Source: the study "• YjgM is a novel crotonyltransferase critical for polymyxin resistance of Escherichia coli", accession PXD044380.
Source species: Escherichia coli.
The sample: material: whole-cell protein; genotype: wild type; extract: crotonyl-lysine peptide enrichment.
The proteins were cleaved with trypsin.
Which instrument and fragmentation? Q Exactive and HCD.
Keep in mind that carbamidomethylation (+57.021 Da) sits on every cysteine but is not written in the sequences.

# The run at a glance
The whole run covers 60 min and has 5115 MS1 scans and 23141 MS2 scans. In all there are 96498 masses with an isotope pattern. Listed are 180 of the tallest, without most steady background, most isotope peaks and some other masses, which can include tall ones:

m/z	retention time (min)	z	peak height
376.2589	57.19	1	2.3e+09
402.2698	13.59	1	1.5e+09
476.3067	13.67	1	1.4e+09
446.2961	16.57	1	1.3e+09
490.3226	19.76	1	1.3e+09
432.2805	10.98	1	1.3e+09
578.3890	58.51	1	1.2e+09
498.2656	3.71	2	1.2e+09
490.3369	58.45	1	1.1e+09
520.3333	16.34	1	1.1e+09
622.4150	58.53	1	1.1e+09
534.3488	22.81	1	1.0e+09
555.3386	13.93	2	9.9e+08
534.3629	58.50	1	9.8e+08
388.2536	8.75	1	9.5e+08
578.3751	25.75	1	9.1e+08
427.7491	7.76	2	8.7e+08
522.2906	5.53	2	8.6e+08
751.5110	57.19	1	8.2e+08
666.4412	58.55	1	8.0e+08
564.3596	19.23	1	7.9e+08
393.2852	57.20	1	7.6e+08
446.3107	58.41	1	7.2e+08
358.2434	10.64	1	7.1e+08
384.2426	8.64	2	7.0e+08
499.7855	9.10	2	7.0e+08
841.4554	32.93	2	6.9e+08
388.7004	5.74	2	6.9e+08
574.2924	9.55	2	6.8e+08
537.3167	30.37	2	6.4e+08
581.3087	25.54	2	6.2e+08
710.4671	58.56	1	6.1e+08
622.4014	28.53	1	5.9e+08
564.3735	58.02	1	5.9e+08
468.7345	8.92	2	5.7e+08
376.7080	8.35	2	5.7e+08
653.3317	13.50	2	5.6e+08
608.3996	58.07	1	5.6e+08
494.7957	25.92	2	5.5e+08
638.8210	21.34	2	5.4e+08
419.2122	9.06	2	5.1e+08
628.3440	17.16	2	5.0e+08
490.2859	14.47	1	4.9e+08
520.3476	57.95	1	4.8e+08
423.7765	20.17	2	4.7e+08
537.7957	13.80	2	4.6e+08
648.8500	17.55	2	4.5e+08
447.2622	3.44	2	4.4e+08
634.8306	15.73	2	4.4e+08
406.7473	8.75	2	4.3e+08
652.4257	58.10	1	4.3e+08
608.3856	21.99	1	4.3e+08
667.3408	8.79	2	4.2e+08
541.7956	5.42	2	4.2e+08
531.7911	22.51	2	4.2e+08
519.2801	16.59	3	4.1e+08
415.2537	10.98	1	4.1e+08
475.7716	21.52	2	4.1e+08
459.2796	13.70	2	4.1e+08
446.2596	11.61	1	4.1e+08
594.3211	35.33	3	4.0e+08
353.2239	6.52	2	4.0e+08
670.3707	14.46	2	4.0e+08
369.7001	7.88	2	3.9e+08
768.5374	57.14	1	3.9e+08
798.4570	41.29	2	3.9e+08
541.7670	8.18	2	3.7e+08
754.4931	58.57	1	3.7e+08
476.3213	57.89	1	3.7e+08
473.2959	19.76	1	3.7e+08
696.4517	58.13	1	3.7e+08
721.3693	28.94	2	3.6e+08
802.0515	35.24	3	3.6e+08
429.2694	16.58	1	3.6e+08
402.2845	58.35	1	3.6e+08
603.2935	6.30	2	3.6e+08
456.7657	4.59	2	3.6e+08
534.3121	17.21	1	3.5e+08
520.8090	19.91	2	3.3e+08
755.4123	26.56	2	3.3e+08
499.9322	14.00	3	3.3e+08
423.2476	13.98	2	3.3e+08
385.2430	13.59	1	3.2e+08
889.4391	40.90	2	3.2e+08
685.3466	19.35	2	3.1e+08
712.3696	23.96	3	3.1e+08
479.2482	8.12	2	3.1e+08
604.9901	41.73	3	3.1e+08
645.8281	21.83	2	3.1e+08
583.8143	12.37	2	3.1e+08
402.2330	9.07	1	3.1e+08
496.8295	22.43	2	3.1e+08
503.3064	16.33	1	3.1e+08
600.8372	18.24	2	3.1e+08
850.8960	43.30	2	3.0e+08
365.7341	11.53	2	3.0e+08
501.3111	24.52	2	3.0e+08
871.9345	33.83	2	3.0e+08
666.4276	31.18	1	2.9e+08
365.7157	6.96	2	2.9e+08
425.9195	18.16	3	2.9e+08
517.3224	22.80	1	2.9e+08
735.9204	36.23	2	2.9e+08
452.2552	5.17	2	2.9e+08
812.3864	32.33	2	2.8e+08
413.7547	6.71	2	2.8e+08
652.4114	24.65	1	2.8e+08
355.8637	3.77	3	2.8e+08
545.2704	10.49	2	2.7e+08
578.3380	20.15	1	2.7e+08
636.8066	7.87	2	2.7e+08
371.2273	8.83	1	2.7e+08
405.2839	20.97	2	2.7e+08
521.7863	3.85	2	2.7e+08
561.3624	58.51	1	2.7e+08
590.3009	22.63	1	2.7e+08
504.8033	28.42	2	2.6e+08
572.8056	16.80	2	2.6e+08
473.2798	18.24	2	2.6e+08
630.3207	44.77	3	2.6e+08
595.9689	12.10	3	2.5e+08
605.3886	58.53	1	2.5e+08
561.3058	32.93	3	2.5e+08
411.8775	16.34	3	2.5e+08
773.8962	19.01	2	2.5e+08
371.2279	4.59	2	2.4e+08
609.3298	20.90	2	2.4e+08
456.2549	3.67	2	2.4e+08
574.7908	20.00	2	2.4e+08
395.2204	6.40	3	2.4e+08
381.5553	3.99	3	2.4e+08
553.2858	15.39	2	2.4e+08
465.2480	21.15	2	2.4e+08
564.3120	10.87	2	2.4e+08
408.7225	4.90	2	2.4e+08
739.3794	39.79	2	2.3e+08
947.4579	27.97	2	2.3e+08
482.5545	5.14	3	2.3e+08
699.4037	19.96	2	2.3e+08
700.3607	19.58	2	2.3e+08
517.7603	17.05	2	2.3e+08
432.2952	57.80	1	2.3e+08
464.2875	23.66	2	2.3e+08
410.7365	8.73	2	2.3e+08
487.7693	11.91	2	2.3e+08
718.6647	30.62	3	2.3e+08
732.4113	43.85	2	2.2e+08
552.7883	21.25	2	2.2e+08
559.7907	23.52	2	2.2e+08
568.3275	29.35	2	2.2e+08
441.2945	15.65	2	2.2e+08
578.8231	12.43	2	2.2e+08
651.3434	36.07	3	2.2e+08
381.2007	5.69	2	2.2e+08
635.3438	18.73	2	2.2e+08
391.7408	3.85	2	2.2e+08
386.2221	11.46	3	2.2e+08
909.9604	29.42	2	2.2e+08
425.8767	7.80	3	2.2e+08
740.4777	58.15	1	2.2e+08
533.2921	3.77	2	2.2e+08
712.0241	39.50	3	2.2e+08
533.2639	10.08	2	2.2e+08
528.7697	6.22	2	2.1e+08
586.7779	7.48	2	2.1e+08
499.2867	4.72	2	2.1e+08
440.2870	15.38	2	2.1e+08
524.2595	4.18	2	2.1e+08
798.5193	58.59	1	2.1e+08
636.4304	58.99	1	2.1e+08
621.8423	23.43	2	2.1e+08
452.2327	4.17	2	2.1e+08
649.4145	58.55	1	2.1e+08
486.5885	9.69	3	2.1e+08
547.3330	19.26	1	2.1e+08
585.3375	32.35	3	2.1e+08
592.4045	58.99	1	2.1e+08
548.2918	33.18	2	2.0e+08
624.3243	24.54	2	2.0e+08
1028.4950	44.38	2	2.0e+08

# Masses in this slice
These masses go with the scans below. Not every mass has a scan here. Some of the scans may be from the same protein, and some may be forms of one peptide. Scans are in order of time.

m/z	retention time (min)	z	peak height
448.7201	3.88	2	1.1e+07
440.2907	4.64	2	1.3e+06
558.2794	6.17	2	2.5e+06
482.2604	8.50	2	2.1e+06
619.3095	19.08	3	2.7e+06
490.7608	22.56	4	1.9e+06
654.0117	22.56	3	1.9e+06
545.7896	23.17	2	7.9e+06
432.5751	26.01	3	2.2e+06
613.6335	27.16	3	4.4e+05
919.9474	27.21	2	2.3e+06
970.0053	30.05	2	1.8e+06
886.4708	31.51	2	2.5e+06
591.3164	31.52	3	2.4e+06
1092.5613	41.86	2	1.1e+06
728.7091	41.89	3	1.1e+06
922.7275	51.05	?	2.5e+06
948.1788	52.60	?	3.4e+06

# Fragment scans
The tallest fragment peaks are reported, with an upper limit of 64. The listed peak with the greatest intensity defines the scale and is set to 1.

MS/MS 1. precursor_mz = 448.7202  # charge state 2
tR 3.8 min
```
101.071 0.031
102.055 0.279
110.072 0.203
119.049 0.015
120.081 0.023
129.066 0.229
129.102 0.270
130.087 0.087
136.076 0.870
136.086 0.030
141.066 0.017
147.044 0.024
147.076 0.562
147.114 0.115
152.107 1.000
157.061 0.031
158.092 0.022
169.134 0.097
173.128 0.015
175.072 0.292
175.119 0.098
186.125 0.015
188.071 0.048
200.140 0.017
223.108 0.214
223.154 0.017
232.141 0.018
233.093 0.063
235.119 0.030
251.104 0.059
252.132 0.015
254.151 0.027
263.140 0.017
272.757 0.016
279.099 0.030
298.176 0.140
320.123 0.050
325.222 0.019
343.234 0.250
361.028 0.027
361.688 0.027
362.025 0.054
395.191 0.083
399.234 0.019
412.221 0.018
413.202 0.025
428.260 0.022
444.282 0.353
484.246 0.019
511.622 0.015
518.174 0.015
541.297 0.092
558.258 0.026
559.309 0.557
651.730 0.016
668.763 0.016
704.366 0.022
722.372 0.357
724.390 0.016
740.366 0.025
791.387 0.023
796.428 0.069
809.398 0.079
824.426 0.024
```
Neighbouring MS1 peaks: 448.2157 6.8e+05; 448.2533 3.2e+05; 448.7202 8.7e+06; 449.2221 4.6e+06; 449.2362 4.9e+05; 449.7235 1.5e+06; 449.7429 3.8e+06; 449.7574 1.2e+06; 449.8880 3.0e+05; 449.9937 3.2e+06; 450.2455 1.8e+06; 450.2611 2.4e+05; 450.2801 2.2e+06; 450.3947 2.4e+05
Top candidate: SSYDTK[+68.0262]K - 99%
Peak identities: {"imm Y": 136.076, "a2": 147.076, "y4": 559.309, "y5": 722.372, "y3": 444.282, "b2": 175.072, "y1-H2O": 129.102, "y2": 343.234, "internal SY-CO": 223.108, "internal TK[+68.0262]": 298.176, "y1": 147.114, "y4-H2O": 541.297, "y1-NH3": 130.087, "internal DTK[+68.0262]-H2O": 395.191, "y6": 809.398, "internal SY-H2O": 233.093, "internal SY": 251.104, "b3-H2O": 320.123, "b2-H2O": 157.061, "internal YD": 279.099, "y5²⁺": 361.688, "internal DTK[+68.0262]": 413.202, "y6-H2O": 791.387, "y5-H2O": 704.366, "y2-H2O": 325.222}

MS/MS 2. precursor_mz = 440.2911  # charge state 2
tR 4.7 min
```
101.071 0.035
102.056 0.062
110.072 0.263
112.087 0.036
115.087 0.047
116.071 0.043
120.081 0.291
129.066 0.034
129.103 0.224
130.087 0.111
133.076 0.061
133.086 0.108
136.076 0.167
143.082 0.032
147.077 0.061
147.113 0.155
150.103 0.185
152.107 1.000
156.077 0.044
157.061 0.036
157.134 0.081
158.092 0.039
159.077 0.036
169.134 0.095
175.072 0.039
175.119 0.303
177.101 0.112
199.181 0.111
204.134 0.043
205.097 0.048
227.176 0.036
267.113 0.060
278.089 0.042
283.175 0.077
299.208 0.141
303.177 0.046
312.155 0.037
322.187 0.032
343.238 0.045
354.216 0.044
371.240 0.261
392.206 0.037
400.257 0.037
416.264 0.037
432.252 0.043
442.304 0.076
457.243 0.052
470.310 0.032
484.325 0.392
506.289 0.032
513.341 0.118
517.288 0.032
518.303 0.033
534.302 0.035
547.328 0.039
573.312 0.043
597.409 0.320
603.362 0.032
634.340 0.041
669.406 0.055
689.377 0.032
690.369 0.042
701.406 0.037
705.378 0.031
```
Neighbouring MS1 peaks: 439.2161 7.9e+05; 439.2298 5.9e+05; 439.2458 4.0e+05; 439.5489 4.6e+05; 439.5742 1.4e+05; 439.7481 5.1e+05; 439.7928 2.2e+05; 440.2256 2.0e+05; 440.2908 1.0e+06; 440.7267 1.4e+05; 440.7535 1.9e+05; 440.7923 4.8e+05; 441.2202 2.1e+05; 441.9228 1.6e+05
Top candidate: KPGLIK[+68.0262]R - 35% or another sequence or form - 65%
Peak identities: {"y3": 484.325, "y4": 597.409, "y1": 175.119, "y2": 371.240, "y4²⁺": 299.208, "b3": 283.175, "y2-NH3": 354.216, "y1-NH3": 158.092, "imm R-NH3": 112.087}

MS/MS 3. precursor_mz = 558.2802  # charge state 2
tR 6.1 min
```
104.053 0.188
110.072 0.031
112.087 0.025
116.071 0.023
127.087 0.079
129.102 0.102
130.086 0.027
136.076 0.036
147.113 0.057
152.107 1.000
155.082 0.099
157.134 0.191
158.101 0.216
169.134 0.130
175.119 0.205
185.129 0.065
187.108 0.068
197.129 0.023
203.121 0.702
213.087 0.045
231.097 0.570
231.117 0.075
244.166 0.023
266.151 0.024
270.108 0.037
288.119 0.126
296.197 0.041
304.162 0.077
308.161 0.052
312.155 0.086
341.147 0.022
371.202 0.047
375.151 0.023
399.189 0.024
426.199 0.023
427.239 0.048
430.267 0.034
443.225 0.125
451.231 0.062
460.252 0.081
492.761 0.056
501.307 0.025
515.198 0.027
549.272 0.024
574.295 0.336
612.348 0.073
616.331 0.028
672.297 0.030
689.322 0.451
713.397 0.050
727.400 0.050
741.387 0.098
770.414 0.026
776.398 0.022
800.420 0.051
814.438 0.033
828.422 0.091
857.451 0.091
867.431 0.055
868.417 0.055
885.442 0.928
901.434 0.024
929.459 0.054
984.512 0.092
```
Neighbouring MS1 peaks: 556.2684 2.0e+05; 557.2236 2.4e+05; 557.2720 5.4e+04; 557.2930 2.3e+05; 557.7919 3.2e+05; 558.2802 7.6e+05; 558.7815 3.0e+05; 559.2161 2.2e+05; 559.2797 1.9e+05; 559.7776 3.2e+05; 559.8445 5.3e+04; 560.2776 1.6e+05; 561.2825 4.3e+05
Top candidate: MVK[+68.0262]DNGVER - 99%
Peak identities: {"y7": 885.442, "a2": 203.121, "y6": 689.322, "y5": 574.295, "y1": 175.119, "imm M": 104.053, "y7²⁺": 443.225, "y8": 984.512, "internal K[+68.0262]D": 312.155, "y4": 460.252, "y2": 304.162, "b2": 231.117, "y8²⁺": 492.761, "y7-NH3": 868.417, "y7-H2O": 867.431, "b3": 427.239, "internal VK[+68.0262]": 296.197, "y6-NH3": 672.297, "imm R-NH3": 112.087, "parent-H2O²⁺": 549.272, "internal K[+68.0262]DN": 426.199}

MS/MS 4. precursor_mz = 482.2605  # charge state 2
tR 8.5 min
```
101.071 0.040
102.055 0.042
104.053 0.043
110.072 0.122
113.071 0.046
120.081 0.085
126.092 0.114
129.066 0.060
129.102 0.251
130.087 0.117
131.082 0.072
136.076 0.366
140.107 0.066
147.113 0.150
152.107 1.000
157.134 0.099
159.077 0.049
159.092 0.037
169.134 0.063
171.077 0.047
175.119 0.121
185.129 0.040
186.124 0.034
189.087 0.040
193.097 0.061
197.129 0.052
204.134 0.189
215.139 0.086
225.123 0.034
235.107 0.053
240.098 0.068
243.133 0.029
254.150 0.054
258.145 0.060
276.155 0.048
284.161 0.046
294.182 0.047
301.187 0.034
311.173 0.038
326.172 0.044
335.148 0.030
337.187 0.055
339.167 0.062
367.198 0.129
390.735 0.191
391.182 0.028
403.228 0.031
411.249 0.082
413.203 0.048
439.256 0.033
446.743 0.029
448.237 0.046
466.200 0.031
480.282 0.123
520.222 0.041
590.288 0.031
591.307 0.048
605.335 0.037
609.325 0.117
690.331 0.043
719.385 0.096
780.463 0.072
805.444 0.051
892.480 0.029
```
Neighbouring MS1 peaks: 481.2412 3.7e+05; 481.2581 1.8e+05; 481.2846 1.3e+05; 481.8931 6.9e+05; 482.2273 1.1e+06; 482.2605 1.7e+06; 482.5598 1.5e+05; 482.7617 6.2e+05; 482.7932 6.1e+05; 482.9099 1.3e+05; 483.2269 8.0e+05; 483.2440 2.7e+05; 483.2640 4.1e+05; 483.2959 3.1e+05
Top candidate: ASK[+68.0262]ELYGK - 99%
Peak identities: {"imm Y": 136.076, "y1-H2O": 129.102, "y2": 204.134, "y1": 147.113, "y3": 367.198, "y4": 480.282, "y5": 609.325, "y1-NH3": 130.087, "a2": 131.082, "b3-H2O": 337.187, "y6": 805.444, "b2": 159.077, "internal SK[+68.0262]E": 413.203, "imm E": 102.055, "y2-H2O": 186.124, "internal K[+68.0262]EL": 439.256, "y6²⁺": 403.228, "y7²⁺": 446.743, "y7": 892.480}

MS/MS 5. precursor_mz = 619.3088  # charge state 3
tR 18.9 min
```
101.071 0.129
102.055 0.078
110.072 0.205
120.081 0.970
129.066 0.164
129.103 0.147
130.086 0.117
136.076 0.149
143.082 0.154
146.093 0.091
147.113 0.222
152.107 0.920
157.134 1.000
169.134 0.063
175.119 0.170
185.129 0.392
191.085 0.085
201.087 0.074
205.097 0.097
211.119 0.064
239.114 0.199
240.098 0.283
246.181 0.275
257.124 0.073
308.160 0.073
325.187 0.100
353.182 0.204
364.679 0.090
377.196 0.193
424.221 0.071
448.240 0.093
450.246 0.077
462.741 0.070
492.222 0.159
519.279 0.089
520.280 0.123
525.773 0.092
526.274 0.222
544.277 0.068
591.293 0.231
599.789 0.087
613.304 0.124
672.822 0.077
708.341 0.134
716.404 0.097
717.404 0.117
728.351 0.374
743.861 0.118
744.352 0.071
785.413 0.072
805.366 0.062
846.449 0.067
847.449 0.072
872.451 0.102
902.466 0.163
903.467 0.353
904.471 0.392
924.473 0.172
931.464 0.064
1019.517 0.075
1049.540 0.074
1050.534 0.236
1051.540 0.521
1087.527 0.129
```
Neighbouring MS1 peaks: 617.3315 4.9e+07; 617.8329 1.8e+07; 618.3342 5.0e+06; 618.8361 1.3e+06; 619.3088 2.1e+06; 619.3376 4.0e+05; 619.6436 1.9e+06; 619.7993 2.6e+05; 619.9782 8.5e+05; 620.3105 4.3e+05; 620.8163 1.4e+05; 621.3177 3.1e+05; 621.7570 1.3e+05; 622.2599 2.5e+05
Top candidate: QQLAAEQYK[+68.0262]HVDMAR - 99%
Peak identities: {"y6": 728.351, "b2-NH3": 240.098, "y5": 591.293, "imm H": 110.072, "b3-NH3": 353.182, "b2-H2O": 239.114, "y3": 377.196, "y7": 924.473, "y1": 175.119, "y4": 492.222, "imm Y": 136.076, "y11²⁺": 708.341, "y8": 1087.527, "a1": 101.071, "parent-H2O³⁺": 613.304, "y12²⁺": 743.861, "y6²⁺": 364.679, "y9-NH3²⁺": 599.789, "imm E": 102.055, "y10²⁺": 672.822, "b2": 257.124, "b4-NH3": 424.221, "y7²⁺": 462.741, "y8²⁺": 544.277}

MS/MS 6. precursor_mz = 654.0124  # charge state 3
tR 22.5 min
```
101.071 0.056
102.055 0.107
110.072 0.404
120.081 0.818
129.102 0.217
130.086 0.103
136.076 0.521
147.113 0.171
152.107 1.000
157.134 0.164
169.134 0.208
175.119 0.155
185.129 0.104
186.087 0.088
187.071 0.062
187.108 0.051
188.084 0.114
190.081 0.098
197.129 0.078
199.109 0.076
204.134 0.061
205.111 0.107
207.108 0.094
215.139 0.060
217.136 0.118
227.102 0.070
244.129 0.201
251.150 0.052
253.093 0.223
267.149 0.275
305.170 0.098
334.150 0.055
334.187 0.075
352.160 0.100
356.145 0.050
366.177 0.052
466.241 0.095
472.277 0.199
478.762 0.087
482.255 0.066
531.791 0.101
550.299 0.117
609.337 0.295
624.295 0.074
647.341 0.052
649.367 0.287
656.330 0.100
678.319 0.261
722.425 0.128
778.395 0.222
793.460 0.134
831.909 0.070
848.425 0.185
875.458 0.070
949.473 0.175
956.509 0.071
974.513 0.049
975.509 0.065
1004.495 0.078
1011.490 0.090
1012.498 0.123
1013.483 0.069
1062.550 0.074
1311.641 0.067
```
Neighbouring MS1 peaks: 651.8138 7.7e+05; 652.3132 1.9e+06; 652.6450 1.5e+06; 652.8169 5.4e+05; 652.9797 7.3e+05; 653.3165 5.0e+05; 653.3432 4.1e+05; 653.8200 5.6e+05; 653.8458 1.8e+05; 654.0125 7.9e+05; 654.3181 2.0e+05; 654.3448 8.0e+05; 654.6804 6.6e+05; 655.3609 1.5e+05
Top candidate: ALIHDVPEEYAIHK[+68.0262]EK - 99%
Peak identities: {"imm Y": 136.076, "imm H": 110.072, "y4": 609.337, "b6": 649.367, "y1-H2O": 129.102, "y3": 472.277, "y1": 147.113, "a2": 157.134, "y6": 793.460, "y5": 722.425, "b5": 550.299, "imm E": 102.055, "b2": 185.129, "y1-NH3": 130.086, "internal HDV": 352.160, "y10²⁺": 656.330, "y4²⁺": 305.170, "y7²⁺": 478.762, "b9": 1004.495, "y7": 956.509, "y13²⁺": 831.909, "b8": 875.458, "y10": 1311.641, "internal IHD": 366.177, "internal PEE": 356.145}

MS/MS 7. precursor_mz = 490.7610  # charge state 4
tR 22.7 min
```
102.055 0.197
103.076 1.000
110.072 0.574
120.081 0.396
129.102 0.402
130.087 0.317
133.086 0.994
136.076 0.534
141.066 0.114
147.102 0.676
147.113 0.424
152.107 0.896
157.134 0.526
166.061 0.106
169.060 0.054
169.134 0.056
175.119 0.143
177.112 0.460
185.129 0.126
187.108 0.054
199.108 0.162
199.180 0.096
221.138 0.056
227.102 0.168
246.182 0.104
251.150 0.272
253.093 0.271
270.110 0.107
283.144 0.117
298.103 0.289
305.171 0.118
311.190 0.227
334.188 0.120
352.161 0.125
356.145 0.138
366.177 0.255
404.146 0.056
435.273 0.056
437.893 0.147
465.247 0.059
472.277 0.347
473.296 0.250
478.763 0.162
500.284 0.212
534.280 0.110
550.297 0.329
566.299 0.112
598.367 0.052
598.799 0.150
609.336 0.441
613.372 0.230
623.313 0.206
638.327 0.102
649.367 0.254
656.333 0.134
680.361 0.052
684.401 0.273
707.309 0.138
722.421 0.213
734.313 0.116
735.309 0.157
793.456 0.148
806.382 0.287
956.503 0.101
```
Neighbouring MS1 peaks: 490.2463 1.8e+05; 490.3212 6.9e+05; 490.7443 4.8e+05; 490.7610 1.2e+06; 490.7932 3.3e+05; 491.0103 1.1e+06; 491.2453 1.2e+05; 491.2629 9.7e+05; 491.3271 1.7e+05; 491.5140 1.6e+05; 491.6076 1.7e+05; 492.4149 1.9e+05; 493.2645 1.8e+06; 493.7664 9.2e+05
The same neutral mass as scan 6, in a different charge state and at about the same time. Shared peaks include that scan's y1, y3, y4, y4²⁺, y5, y6, y7²⁺ and y10²⁺.
Top candidate: ALIHDVPEEYAIHK[+68.0262]EK - 99%
Peak identities: {"imm H": 110.072, "imm Y": 136.076, "a2": 157.134, "y4": 609.336, "y1": 147.113, "y1-H2O": 129.102, "y3": 472.277, "b5": 550.297, "y1-NH3": 130.087, "internal IHD": 366.177, "b6": 649.367, "y5": 722.421, "imm E": 102.055, "y7²⁺": 478.763, "y9-H2O²⁺": 598.799, "y6": 793.456, "y10³⁺": 437.893, "internal PEE": 356.145, "y10²⁺": 656.333, "b2": 185.129, "internal HDV": 352.161, "y4²⁺": 305.171, "y8-H2O²⁺": 534.280, "internal IHDV": 465.247, "b4": 435.273}

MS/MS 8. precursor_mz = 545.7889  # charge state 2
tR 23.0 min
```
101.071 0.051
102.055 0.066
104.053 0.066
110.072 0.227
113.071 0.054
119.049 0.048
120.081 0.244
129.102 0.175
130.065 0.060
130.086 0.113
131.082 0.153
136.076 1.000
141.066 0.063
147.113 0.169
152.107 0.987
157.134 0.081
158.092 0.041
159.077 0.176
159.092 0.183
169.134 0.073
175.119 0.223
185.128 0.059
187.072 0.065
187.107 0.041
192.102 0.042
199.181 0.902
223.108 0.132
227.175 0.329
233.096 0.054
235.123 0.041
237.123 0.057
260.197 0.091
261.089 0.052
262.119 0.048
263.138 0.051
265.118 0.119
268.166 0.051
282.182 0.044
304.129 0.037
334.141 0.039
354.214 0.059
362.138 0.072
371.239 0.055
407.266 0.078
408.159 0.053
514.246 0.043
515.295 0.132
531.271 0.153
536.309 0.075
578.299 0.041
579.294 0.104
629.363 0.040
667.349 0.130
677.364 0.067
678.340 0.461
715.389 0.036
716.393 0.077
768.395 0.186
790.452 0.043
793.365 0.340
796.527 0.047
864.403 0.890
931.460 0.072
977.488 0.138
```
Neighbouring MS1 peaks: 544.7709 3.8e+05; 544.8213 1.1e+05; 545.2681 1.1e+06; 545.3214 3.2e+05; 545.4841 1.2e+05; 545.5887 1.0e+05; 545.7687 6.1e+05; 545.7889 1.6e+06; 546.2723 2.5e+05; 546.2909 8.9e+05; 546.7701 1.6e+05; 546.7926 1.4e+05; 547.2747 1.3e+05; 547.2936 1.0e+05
Top candidate: LLADFCK[+68.0262]R - 99%
Peak identities: {"a2": 199.181, "y6": 864.403, "y4": 678.340, "y5": 793.365, "b2": 227.175, "imm F": 120.081, "y1": 175.119, "y3": 531.271, "y7": 977.488, "y2-NH3": 354.214, "y2": 371.239, "y3-NH3": 514.246, "y1-NH3": 158.092, "internal ADF": 334.141}
Apparently also in the isolation window: ASYTMEFLK (2+, m/z 545.27): y1 147.113, b2 159.077, y2 260.197, y3 407.266, y4 536.309, y5 667.349, y6 768.395, y7 931.460

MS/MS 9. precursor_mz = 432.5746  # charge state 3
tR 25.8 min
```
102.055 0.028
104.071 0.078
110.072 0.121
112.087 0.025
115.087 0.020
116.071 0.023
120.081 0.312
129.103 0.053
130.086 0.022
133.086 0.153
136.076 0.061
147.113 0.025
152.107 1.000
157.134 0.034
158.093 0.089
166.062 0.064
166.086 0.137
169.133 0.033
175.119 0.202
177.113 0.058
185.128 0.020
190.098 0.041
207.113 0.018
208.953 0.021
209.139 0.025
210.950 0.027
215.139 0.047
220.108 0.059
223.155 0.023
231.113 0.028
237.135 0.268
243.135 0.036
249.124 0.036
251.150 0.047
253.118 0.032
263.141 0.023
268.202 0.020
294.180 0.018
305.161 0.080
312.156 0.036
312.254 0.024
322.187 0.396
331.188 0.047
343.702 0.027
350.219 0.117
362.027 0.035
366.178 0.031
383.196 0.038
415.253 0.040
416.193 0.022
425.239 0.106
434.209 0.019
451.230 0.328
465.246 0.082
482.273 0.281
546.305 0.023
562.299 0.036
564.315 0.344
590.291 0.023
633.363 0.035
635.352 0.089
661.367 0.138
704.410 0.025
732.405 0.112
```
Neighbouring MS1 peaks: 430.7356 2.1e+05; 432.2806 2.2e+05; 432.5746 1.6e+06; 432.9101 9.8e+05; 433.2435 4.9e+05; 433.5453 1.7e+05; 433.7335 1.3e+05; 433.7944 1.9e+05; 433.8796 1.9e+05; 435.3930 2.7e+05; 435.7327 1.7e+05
Top candidate: VHLDK[+68.0262]ALEFR - 99%
Peak identities: {"y2": 322.187, "y4": 564.315, "y3": 451.230, "imm F": 120.081, "b2": 237.135, "y1": 175.119, "b5": 661.367, "imm H": 110.072, "b3": 350.219, "b6": 732.405, "internal LDK[+68.0262]": 425.239, "y5": 635.352, "y1-NH3": 158.093, "b4": 465.246, "y2-NH3": 305.161, "internal HL": 251.150, "b5²⁺": 331.188, "internal LE-CO": 215.139, "internal DK[+68.0262]": 312.156, "internal LE": 243.135, "internal HLDK[+68.0262]": 562.299, "internal AL-CO": 157.134, "internal HLD": 366.178, "imm E": 102.055, "a2": 209.139, "a6": 704.410, "imm R-NH3": 112.087, "internal HL-CO": 223.155, "y4-H2O": 546.305, "internal AL": 185.128}

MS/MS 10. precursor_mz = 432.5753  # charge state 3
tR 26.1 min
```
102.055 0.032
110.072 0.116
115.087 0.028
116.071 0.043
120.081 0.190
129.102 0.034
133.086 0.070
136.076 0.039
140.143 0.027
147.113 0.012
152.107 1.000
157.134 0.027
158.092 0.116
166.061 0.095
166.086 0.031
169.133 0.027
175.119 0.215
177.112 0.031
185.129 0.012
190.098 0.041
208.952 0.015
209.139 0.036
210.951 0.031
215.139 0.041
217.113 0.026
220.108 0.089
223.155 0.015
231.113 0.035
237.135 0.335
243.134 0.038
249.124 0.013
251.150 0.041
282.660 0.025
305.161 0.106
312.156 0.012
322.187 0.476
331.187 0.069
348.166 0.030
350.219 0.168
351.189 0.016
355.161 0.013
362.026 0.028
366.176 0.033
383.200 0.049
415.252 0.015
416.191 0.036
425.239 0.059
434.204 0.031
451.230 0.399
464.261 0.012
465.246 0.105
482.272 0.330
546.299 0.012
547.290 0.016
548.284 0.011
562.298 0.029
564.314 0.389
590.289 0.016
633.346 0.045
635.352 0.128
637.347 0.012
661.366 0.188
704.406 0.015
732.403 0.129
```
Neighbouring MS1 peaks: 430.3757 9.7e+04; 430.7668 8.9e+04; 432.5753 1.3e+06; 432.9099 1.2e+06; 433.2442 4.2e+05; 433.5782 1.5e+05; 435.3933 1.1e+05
The same precursor as scan 9 and at about the same time. Shared peaks include that scan's b5, b5²⁺, b6, y1, y2, y3, y4 and y5.
Top candidate: VHLDK[+68.0262]ALEFR - 99%
Peak identities: {"y2": 322.187, "y3": 451.230, "y4": 564.314, "b2": 237.135, "y1": 175.119, "imm F": 120.081, "b5": 661.366, "b3": 350.219, "b6": 732.403, "y5": 635.352, "imm H": 110.072, "y1-NH3": 158.092, "y2-NH3": 305.161, "b4": 465.246, "b5²⁺": 331.187, "internal LDK[+68.0262]": 425.239, "internal LE-CO": 215.139, "internal HL": 251.150, "internal LE": 243.134, "a2": 209.139, "internal HLD": 366.176, "imm E": 102.055, "y3-NH3": 434.204, "internal HLDK[+68.0262]": 562.298, "internal AL-CO": 157.134, "y3-H2O²⁺": 217.113, "y4²⁺": 282.660, "y4-NH3": 547.290, "internal HL-CO": 223.155, "a6": 704.406, "y4-H2O": 546.299, "internal AL": 185.129, "internal DK[+68.0262]": 312.156}

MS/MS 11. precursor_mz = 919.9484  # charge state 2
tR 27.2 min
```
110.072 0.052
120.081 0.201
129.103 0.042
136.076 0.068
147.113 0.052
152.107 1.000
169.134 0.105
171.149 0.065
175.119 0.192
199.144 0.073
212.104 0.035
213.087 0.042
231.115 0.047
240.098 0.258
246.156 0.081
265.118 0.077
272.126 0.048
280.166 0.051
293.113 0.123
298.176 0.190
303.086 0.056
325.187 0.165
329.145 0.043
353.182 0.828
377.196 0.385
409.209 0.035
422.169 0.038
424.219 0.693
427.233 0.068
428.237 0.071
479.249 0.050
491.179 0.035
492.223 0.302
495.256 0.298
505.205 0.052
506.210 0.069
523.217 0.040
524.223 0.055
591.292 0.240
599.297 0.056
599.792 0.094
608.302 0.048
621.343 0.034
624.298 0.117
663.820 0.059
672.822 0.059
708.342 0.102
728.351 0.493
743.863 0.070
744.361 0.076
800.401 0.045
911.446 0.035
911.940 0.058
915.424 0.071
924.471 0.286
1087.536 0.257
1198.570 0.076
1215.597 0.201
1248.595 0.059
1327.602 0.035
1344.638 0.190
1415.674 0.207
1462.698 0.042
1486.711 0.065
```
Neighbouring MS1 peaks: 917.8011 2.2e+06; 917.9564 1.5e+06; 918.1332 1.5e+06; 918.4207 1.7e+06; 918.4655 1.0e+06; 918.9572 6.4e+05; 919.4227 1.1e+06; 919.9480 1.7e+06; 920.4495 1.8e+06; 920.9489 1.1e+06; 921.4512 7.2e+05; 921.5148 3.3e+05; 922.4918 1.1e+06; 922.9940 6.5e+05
Against scan 5, the neutral mass is about 17.02 Da lighter. Shared peaks include scan 5's y4, y5, y6, y7, y8, y10²⁺, y11²⁺ and y12²⁺. Moved by the same mass: that scan's b2 to 240.098.
Top candidate: [-17.0265]-QQLAAEQYK[+68.0262]HVDMAR - 99%
Peak identities: {"b3": 353.182, "b4": 424.219, "y6": 728.351, "y3": 377.196, "y4": 492.223, "b5": 495.256, "y7": 924.471, "b2": 240.098, "y8": 1087.536, "y5": 591.292, "y11": 1415.674, "y9": 1215.597, "y1": 175.119, "y10": 1344.638, "a3": 325.187, "b6": 624.298, "y11²⁺": 708.342, "y9-NH3²⁺": 599.792, "y2": 246.156, "y12²⁺ M+1": 744.361, "y9-NH3": 1198.570, "b8": 915.424, "y12²⁺": 743.863, "imm Y": 136.076, "y12": 1486.711, "b10": 1248.595, "y10-H2O²⁺": 663.820, "y10²⁺": 672.822, "y9-H2O²⁺": 599.297, "imm H": 110.072, "internal AAE": 272.126, "y9²⁺": 608.302, "y13²⁺": 800.401, "internal AEQ": 329.145, "b12": 1462.698, "a2": 212.104, "y10-NH3": 1327.602}

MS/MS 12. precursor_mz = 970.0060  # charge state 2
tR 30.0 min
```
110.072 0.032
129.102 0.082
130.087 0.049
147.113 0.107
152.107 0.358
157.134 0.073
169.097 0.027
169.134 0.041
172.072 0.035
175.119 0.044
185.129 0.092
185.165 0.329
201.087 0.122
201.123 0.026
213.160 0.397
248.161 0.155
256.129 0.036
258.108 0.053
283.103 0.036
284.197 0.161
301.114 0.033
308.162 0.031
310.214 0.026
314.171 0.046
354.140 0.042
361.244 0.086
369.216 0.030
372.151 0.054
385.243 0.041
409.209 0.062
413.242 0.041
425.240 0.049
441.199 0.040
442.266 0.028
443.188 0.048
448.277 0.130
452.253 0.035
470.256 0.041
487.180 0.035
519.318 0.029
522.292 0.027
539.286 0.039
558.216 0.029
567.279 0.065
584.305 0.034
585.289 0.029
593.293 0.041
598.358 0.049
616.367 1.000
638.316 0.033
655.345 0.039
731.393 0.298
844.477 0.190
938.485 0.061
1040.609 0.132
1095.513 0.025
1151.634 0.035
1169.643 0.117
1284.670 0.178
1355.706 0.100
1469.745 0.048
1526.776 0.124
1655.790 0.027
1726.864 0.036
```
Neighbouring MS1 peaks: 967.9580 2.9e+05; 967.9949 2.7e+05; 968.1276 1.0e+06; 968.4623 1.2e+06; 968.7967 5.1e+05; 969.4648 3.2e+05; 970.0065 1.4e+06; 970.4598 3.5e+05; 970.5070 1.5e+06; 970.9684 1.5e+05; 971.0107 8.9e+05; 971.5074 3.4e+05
Top candidate: VLAEGNADEK[+68.0262]LDPASLTK - 99%
Peak identities: {"y6": 616.367, "b2": 213.160, "a2": 185.165, "y7": 731.393, "y8": 844.477, "y11": 1284.670, "b3": 284.197, "y2": 248.161, "y9": 1040.609, "y4": 448.277, "y14": 1526.776, "internal AE": 201.087, "y10": 1169.643, "y1": 147.113, "y12": 1355.706, "internal LA": 185.129, "y3": 361.244, "y1-H2O": 129.102, "internal LA-CO": 157.134, "b6-NH3": 567.279, "internal AEGN": 372.151, "internal AEG": 258.108, "y1-NH3": 130.087, "internal K[+68.0262]LD": 425.240, "y6-H2O": 598.358, "y13": 1469.745, "internal LAE": 314.171, "b5": 470.256, "a4": 385.243, "b4": 413.242, "internal DEK[+68.0262]": 441.199, "b7": 655.345, "internal EGN-H2O": 283.103, "internal PAS": 256.129, "y16": 1726.864, "internal GN": 172.072, "b5-H2O": 452.253, "y10-H2O": 1151.634, "b6": 584.305, "b7-NH3": 638.316, "internal EGN": 301.114, "internal PASL": 369.216, "y5": 519.318, "a5": 442.266, "internal PA": 169.097, "internal K[+68.0262]LDP": 522.292, "internal SL": 201.123, "internal K[+68.0262]L": 310.214}

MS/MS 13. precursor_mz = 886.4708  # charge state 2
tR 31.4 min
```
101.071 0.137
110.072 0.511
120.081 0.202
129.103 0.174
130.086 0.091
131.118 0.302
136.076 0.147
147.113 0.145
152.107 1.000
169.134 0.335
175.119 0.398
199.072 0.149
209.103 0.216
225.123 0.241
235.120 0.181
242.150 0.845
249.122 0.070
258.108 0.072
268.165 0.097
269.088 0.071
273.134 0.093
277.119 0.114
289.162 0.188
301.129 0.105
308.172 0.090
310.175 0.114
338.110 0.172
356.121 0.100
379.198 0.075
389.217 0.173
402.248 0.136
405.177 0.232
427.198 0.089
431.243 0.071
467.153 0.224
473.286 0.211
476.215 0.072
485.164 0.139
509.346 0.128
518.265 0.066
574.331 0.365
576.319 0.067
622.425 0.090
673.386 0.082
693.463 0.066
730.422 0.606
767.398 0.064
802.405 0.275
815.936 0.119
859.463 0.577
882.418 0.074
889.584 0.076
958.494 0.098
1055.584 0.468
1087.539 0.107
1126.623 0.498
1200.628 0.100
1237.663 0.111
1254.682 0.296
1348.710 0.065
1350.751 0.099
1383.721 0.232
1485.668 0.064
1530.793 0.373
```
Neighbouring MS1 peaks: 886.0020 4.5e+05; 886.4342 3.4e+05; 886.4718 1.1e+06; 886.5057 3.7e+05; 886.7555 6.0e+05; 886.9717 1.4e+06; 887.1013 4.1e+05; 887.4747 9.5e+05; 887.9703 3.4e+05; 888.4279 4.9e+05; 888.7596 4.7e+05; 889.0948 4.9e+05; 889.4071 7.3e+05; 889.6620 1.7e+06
Top candidate: IQFEQAK[+68.0262]EGVTALNR - 99%
Peak identities: {"b2": 242.150, "y7": 730.422, "y8": 859.463, "y10": 1126.623, "y9": 1055.584, "y1": 175.119, "y13": 1530.793, "y5": 574.331, "y11": 1254.682, "b2-NH3": 225.123, "internal QFE": 405.177, "y12": 1383.721, "y4": 473.286, "imm F": 120.081, "y2": 289.162, "b3": 389.217, "imm Q": 101.071, "y3": 402.248, "internal FE": 277.119, "y11-NH3": 1237.663, "internal AK[+68.0262]": 268.165, "internal FEQA": 476.215, "internal EQ": 258.108, "internal FE-CO": 249.122, "b4": 518.265}

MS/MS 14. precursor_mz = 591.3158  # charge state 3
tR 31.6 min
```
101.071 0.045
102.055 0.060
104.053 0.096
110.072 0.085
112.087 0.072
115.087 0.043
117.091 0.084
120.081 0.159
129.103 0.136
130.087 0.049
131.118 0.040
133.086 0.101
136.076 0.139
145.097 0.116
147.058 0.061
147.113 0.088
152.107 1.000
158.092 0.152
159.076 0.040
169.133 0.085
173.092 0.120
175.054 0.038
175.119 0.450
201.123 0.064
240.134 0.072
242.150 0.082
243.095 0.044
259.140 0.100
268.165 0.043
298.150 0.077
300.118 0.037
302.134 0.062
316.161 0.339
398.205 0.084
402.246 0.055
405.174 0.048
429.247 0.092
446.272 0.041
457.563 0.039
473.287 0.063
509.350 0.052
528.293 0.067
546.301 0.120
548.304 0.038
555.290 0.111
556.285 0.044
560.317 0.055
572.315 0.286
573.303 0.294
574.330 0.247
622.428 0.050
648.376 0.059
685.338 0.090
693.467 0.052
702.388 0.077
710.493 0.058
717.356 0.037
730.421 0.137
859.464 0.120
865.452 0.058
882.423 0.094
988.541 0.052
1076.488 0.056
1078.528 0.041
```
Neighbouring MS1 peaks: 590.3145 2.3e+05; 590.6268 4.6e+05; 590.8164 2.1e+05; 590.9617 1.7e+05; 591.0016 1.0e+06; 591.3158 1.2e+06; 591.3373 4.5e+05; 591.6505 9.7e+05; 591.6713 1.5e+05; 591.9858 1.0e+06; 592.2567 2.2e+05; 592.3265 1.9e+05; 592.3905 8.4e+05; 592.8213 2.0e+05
Same neutral mass as scan 13, at another charge and at about the same time. Recurring here: scan 13's b2, y1, y3, y4, y5, y7 and y8.
Top candidate: IQFEQAK[+68.0262]EGVTALNR - 99%
Peak identities: {"y1": 175.119, "y5": 574.330, "imm F": 120.081, "y1-NH3": 158.092, "y7": 730.421, "y8": 859.464, "b2": 242.150, "imm R-NH3": 112.087, "y9²⁺": 528.293, "y4": 473.287, "imm E": 102.055, "y3": 402.246, "internal QFE": 405.174, "imm Q": 101.071, "b6": 717.356}

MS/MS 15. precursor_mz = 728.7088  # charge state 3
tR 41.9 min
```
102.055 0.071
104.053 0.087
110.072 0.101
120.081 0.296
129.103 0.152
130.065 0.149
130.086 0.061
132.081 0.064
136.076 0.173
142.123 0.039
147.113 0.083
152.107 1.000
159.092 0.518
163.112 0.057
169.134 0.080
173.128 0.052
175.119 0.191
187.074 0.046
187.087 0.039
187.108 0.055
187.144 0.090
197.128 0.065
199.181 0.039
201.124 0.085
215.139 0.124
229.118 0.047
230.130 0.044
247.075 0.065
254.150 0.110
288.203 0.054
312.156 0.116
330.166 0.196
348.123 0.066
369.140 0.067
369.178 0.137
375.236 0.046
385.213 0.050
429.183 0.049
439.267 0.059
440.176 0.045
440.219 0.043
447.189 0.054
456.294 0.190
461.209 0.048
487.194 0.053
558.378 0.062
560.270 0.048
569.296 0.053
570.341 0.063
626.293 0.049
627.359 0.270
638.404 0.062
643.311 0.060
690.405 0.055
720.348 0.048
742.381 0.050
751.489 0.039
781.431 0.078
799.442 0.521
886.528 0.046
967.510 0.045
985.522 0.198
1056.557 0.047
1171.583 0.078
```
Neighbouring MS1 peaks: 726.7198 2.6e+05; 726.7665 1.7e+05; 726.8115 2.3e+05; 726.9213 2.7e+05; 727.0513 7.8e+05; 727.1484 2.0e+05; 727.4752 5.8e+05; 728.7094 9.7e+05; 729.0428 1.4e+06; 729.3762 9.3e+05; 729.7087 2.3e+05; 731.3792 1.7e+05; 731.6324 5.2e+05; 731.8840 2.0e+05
Top candidate: LTDMVTVGK[+68.0262]DAWATGNPALR - 99%
Peak identities: {"y8": 799.442, "imm W": 159.092, "y6": 627.359, "y9": 985.522, "b3": 330.166, "y1": 175.119, "y4": 456.294, "internal GK[+68.0262]D": 369.178, "b2": 215.139, "b3-H2O": 312.156, "internal GK[+68.0262]": 254.150, "a2": 187.144, "imm M": 104.053, "internal VT": 201.124, "y8-H2O": 781.431, "y11": 1171.583, "internal TDM": 348.123, "internal DM": 247.075, "b2-H2O": 197.128, "y5": 570.341, "b6-H2O": 643.311, "y4-NH3": 439.267, "internal TDMV": 447.189, "y2": 288.203, "internal VT-CO": 173.128, "b7-H2O": 742.381, "b5": 560.270, "b13-NH3²⁺": 720.348, "b4": 461.209, "y10": 1056.557, "y9-H2O": 967.510}

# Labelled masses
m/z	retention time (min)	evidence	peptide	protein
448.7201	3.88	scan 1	SSYDTK[+68.0262]K	mukB
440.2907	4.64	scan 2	KPGLIK[+68.0262]R (only a guess)	napC, if the peptide is right
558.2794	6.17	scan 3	MVK[+68.0262]DNGVER	mukB
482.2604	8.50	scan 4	ASK[+68.0262]ELYGK	napC
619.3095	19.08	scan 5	QQLAAEQYK[+68.0262]HVDMAR	mukB
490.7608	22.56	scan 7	ALIHDVPEEYAIHK[+68.0262]EK	dacC
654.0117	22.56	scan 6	ALIHDVPEEYAIHK[+68.0262]EK	dacC
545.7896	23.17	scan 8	LLADFCK[+68.0262]R	mukB
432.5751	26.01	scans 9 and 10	VHLDK[+68.0262]ALEFR	mukB
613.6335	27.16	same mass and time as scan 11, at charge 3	[-17.0265]-QQLAAEQYK[+68.0262]HVDMAR	mukB
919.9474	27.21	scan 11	[-17.0265]-QQLAAEQYK[+68.0262]HVDMAR	mukB
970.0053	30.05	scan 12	VLAEGNADEK[+68.0262]LDPASLTK	dacC
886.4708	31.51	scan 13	IQFEQAK[+68.0262]EGVTALNR	mukB
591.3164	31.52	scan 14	IQFEQAK[+68.0262]EGVTALNR	mukB
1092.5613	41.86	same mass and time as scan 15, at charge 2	LTDMVTVGK[+68.0262]DAWATGNPALR	dacC
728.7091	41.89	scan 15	LTDMVTVGK[+68.0262]DAWATGNPALR	dacC
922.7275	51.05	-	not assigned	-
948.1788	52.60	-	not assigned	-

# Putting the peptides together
- Scans 1, 3, 5, 8, 9, 10, 11, 13 and 14: 6 peptides of Chromosome partition protein MukB (mukB, Q8XDG0). These scans cover residues 283-292, 300-314, 538-545, 864-878, 1026-1032 and 1123-1131 of its 1486 residues.
- Scans 6, 7, 12 and 15: 3 peptides of D-alanyl-D-alanine carboxypeptidase DacC (dacC, P08506). These scans cover residues 52-69, 87-106 and 193-208 of its 400 residues.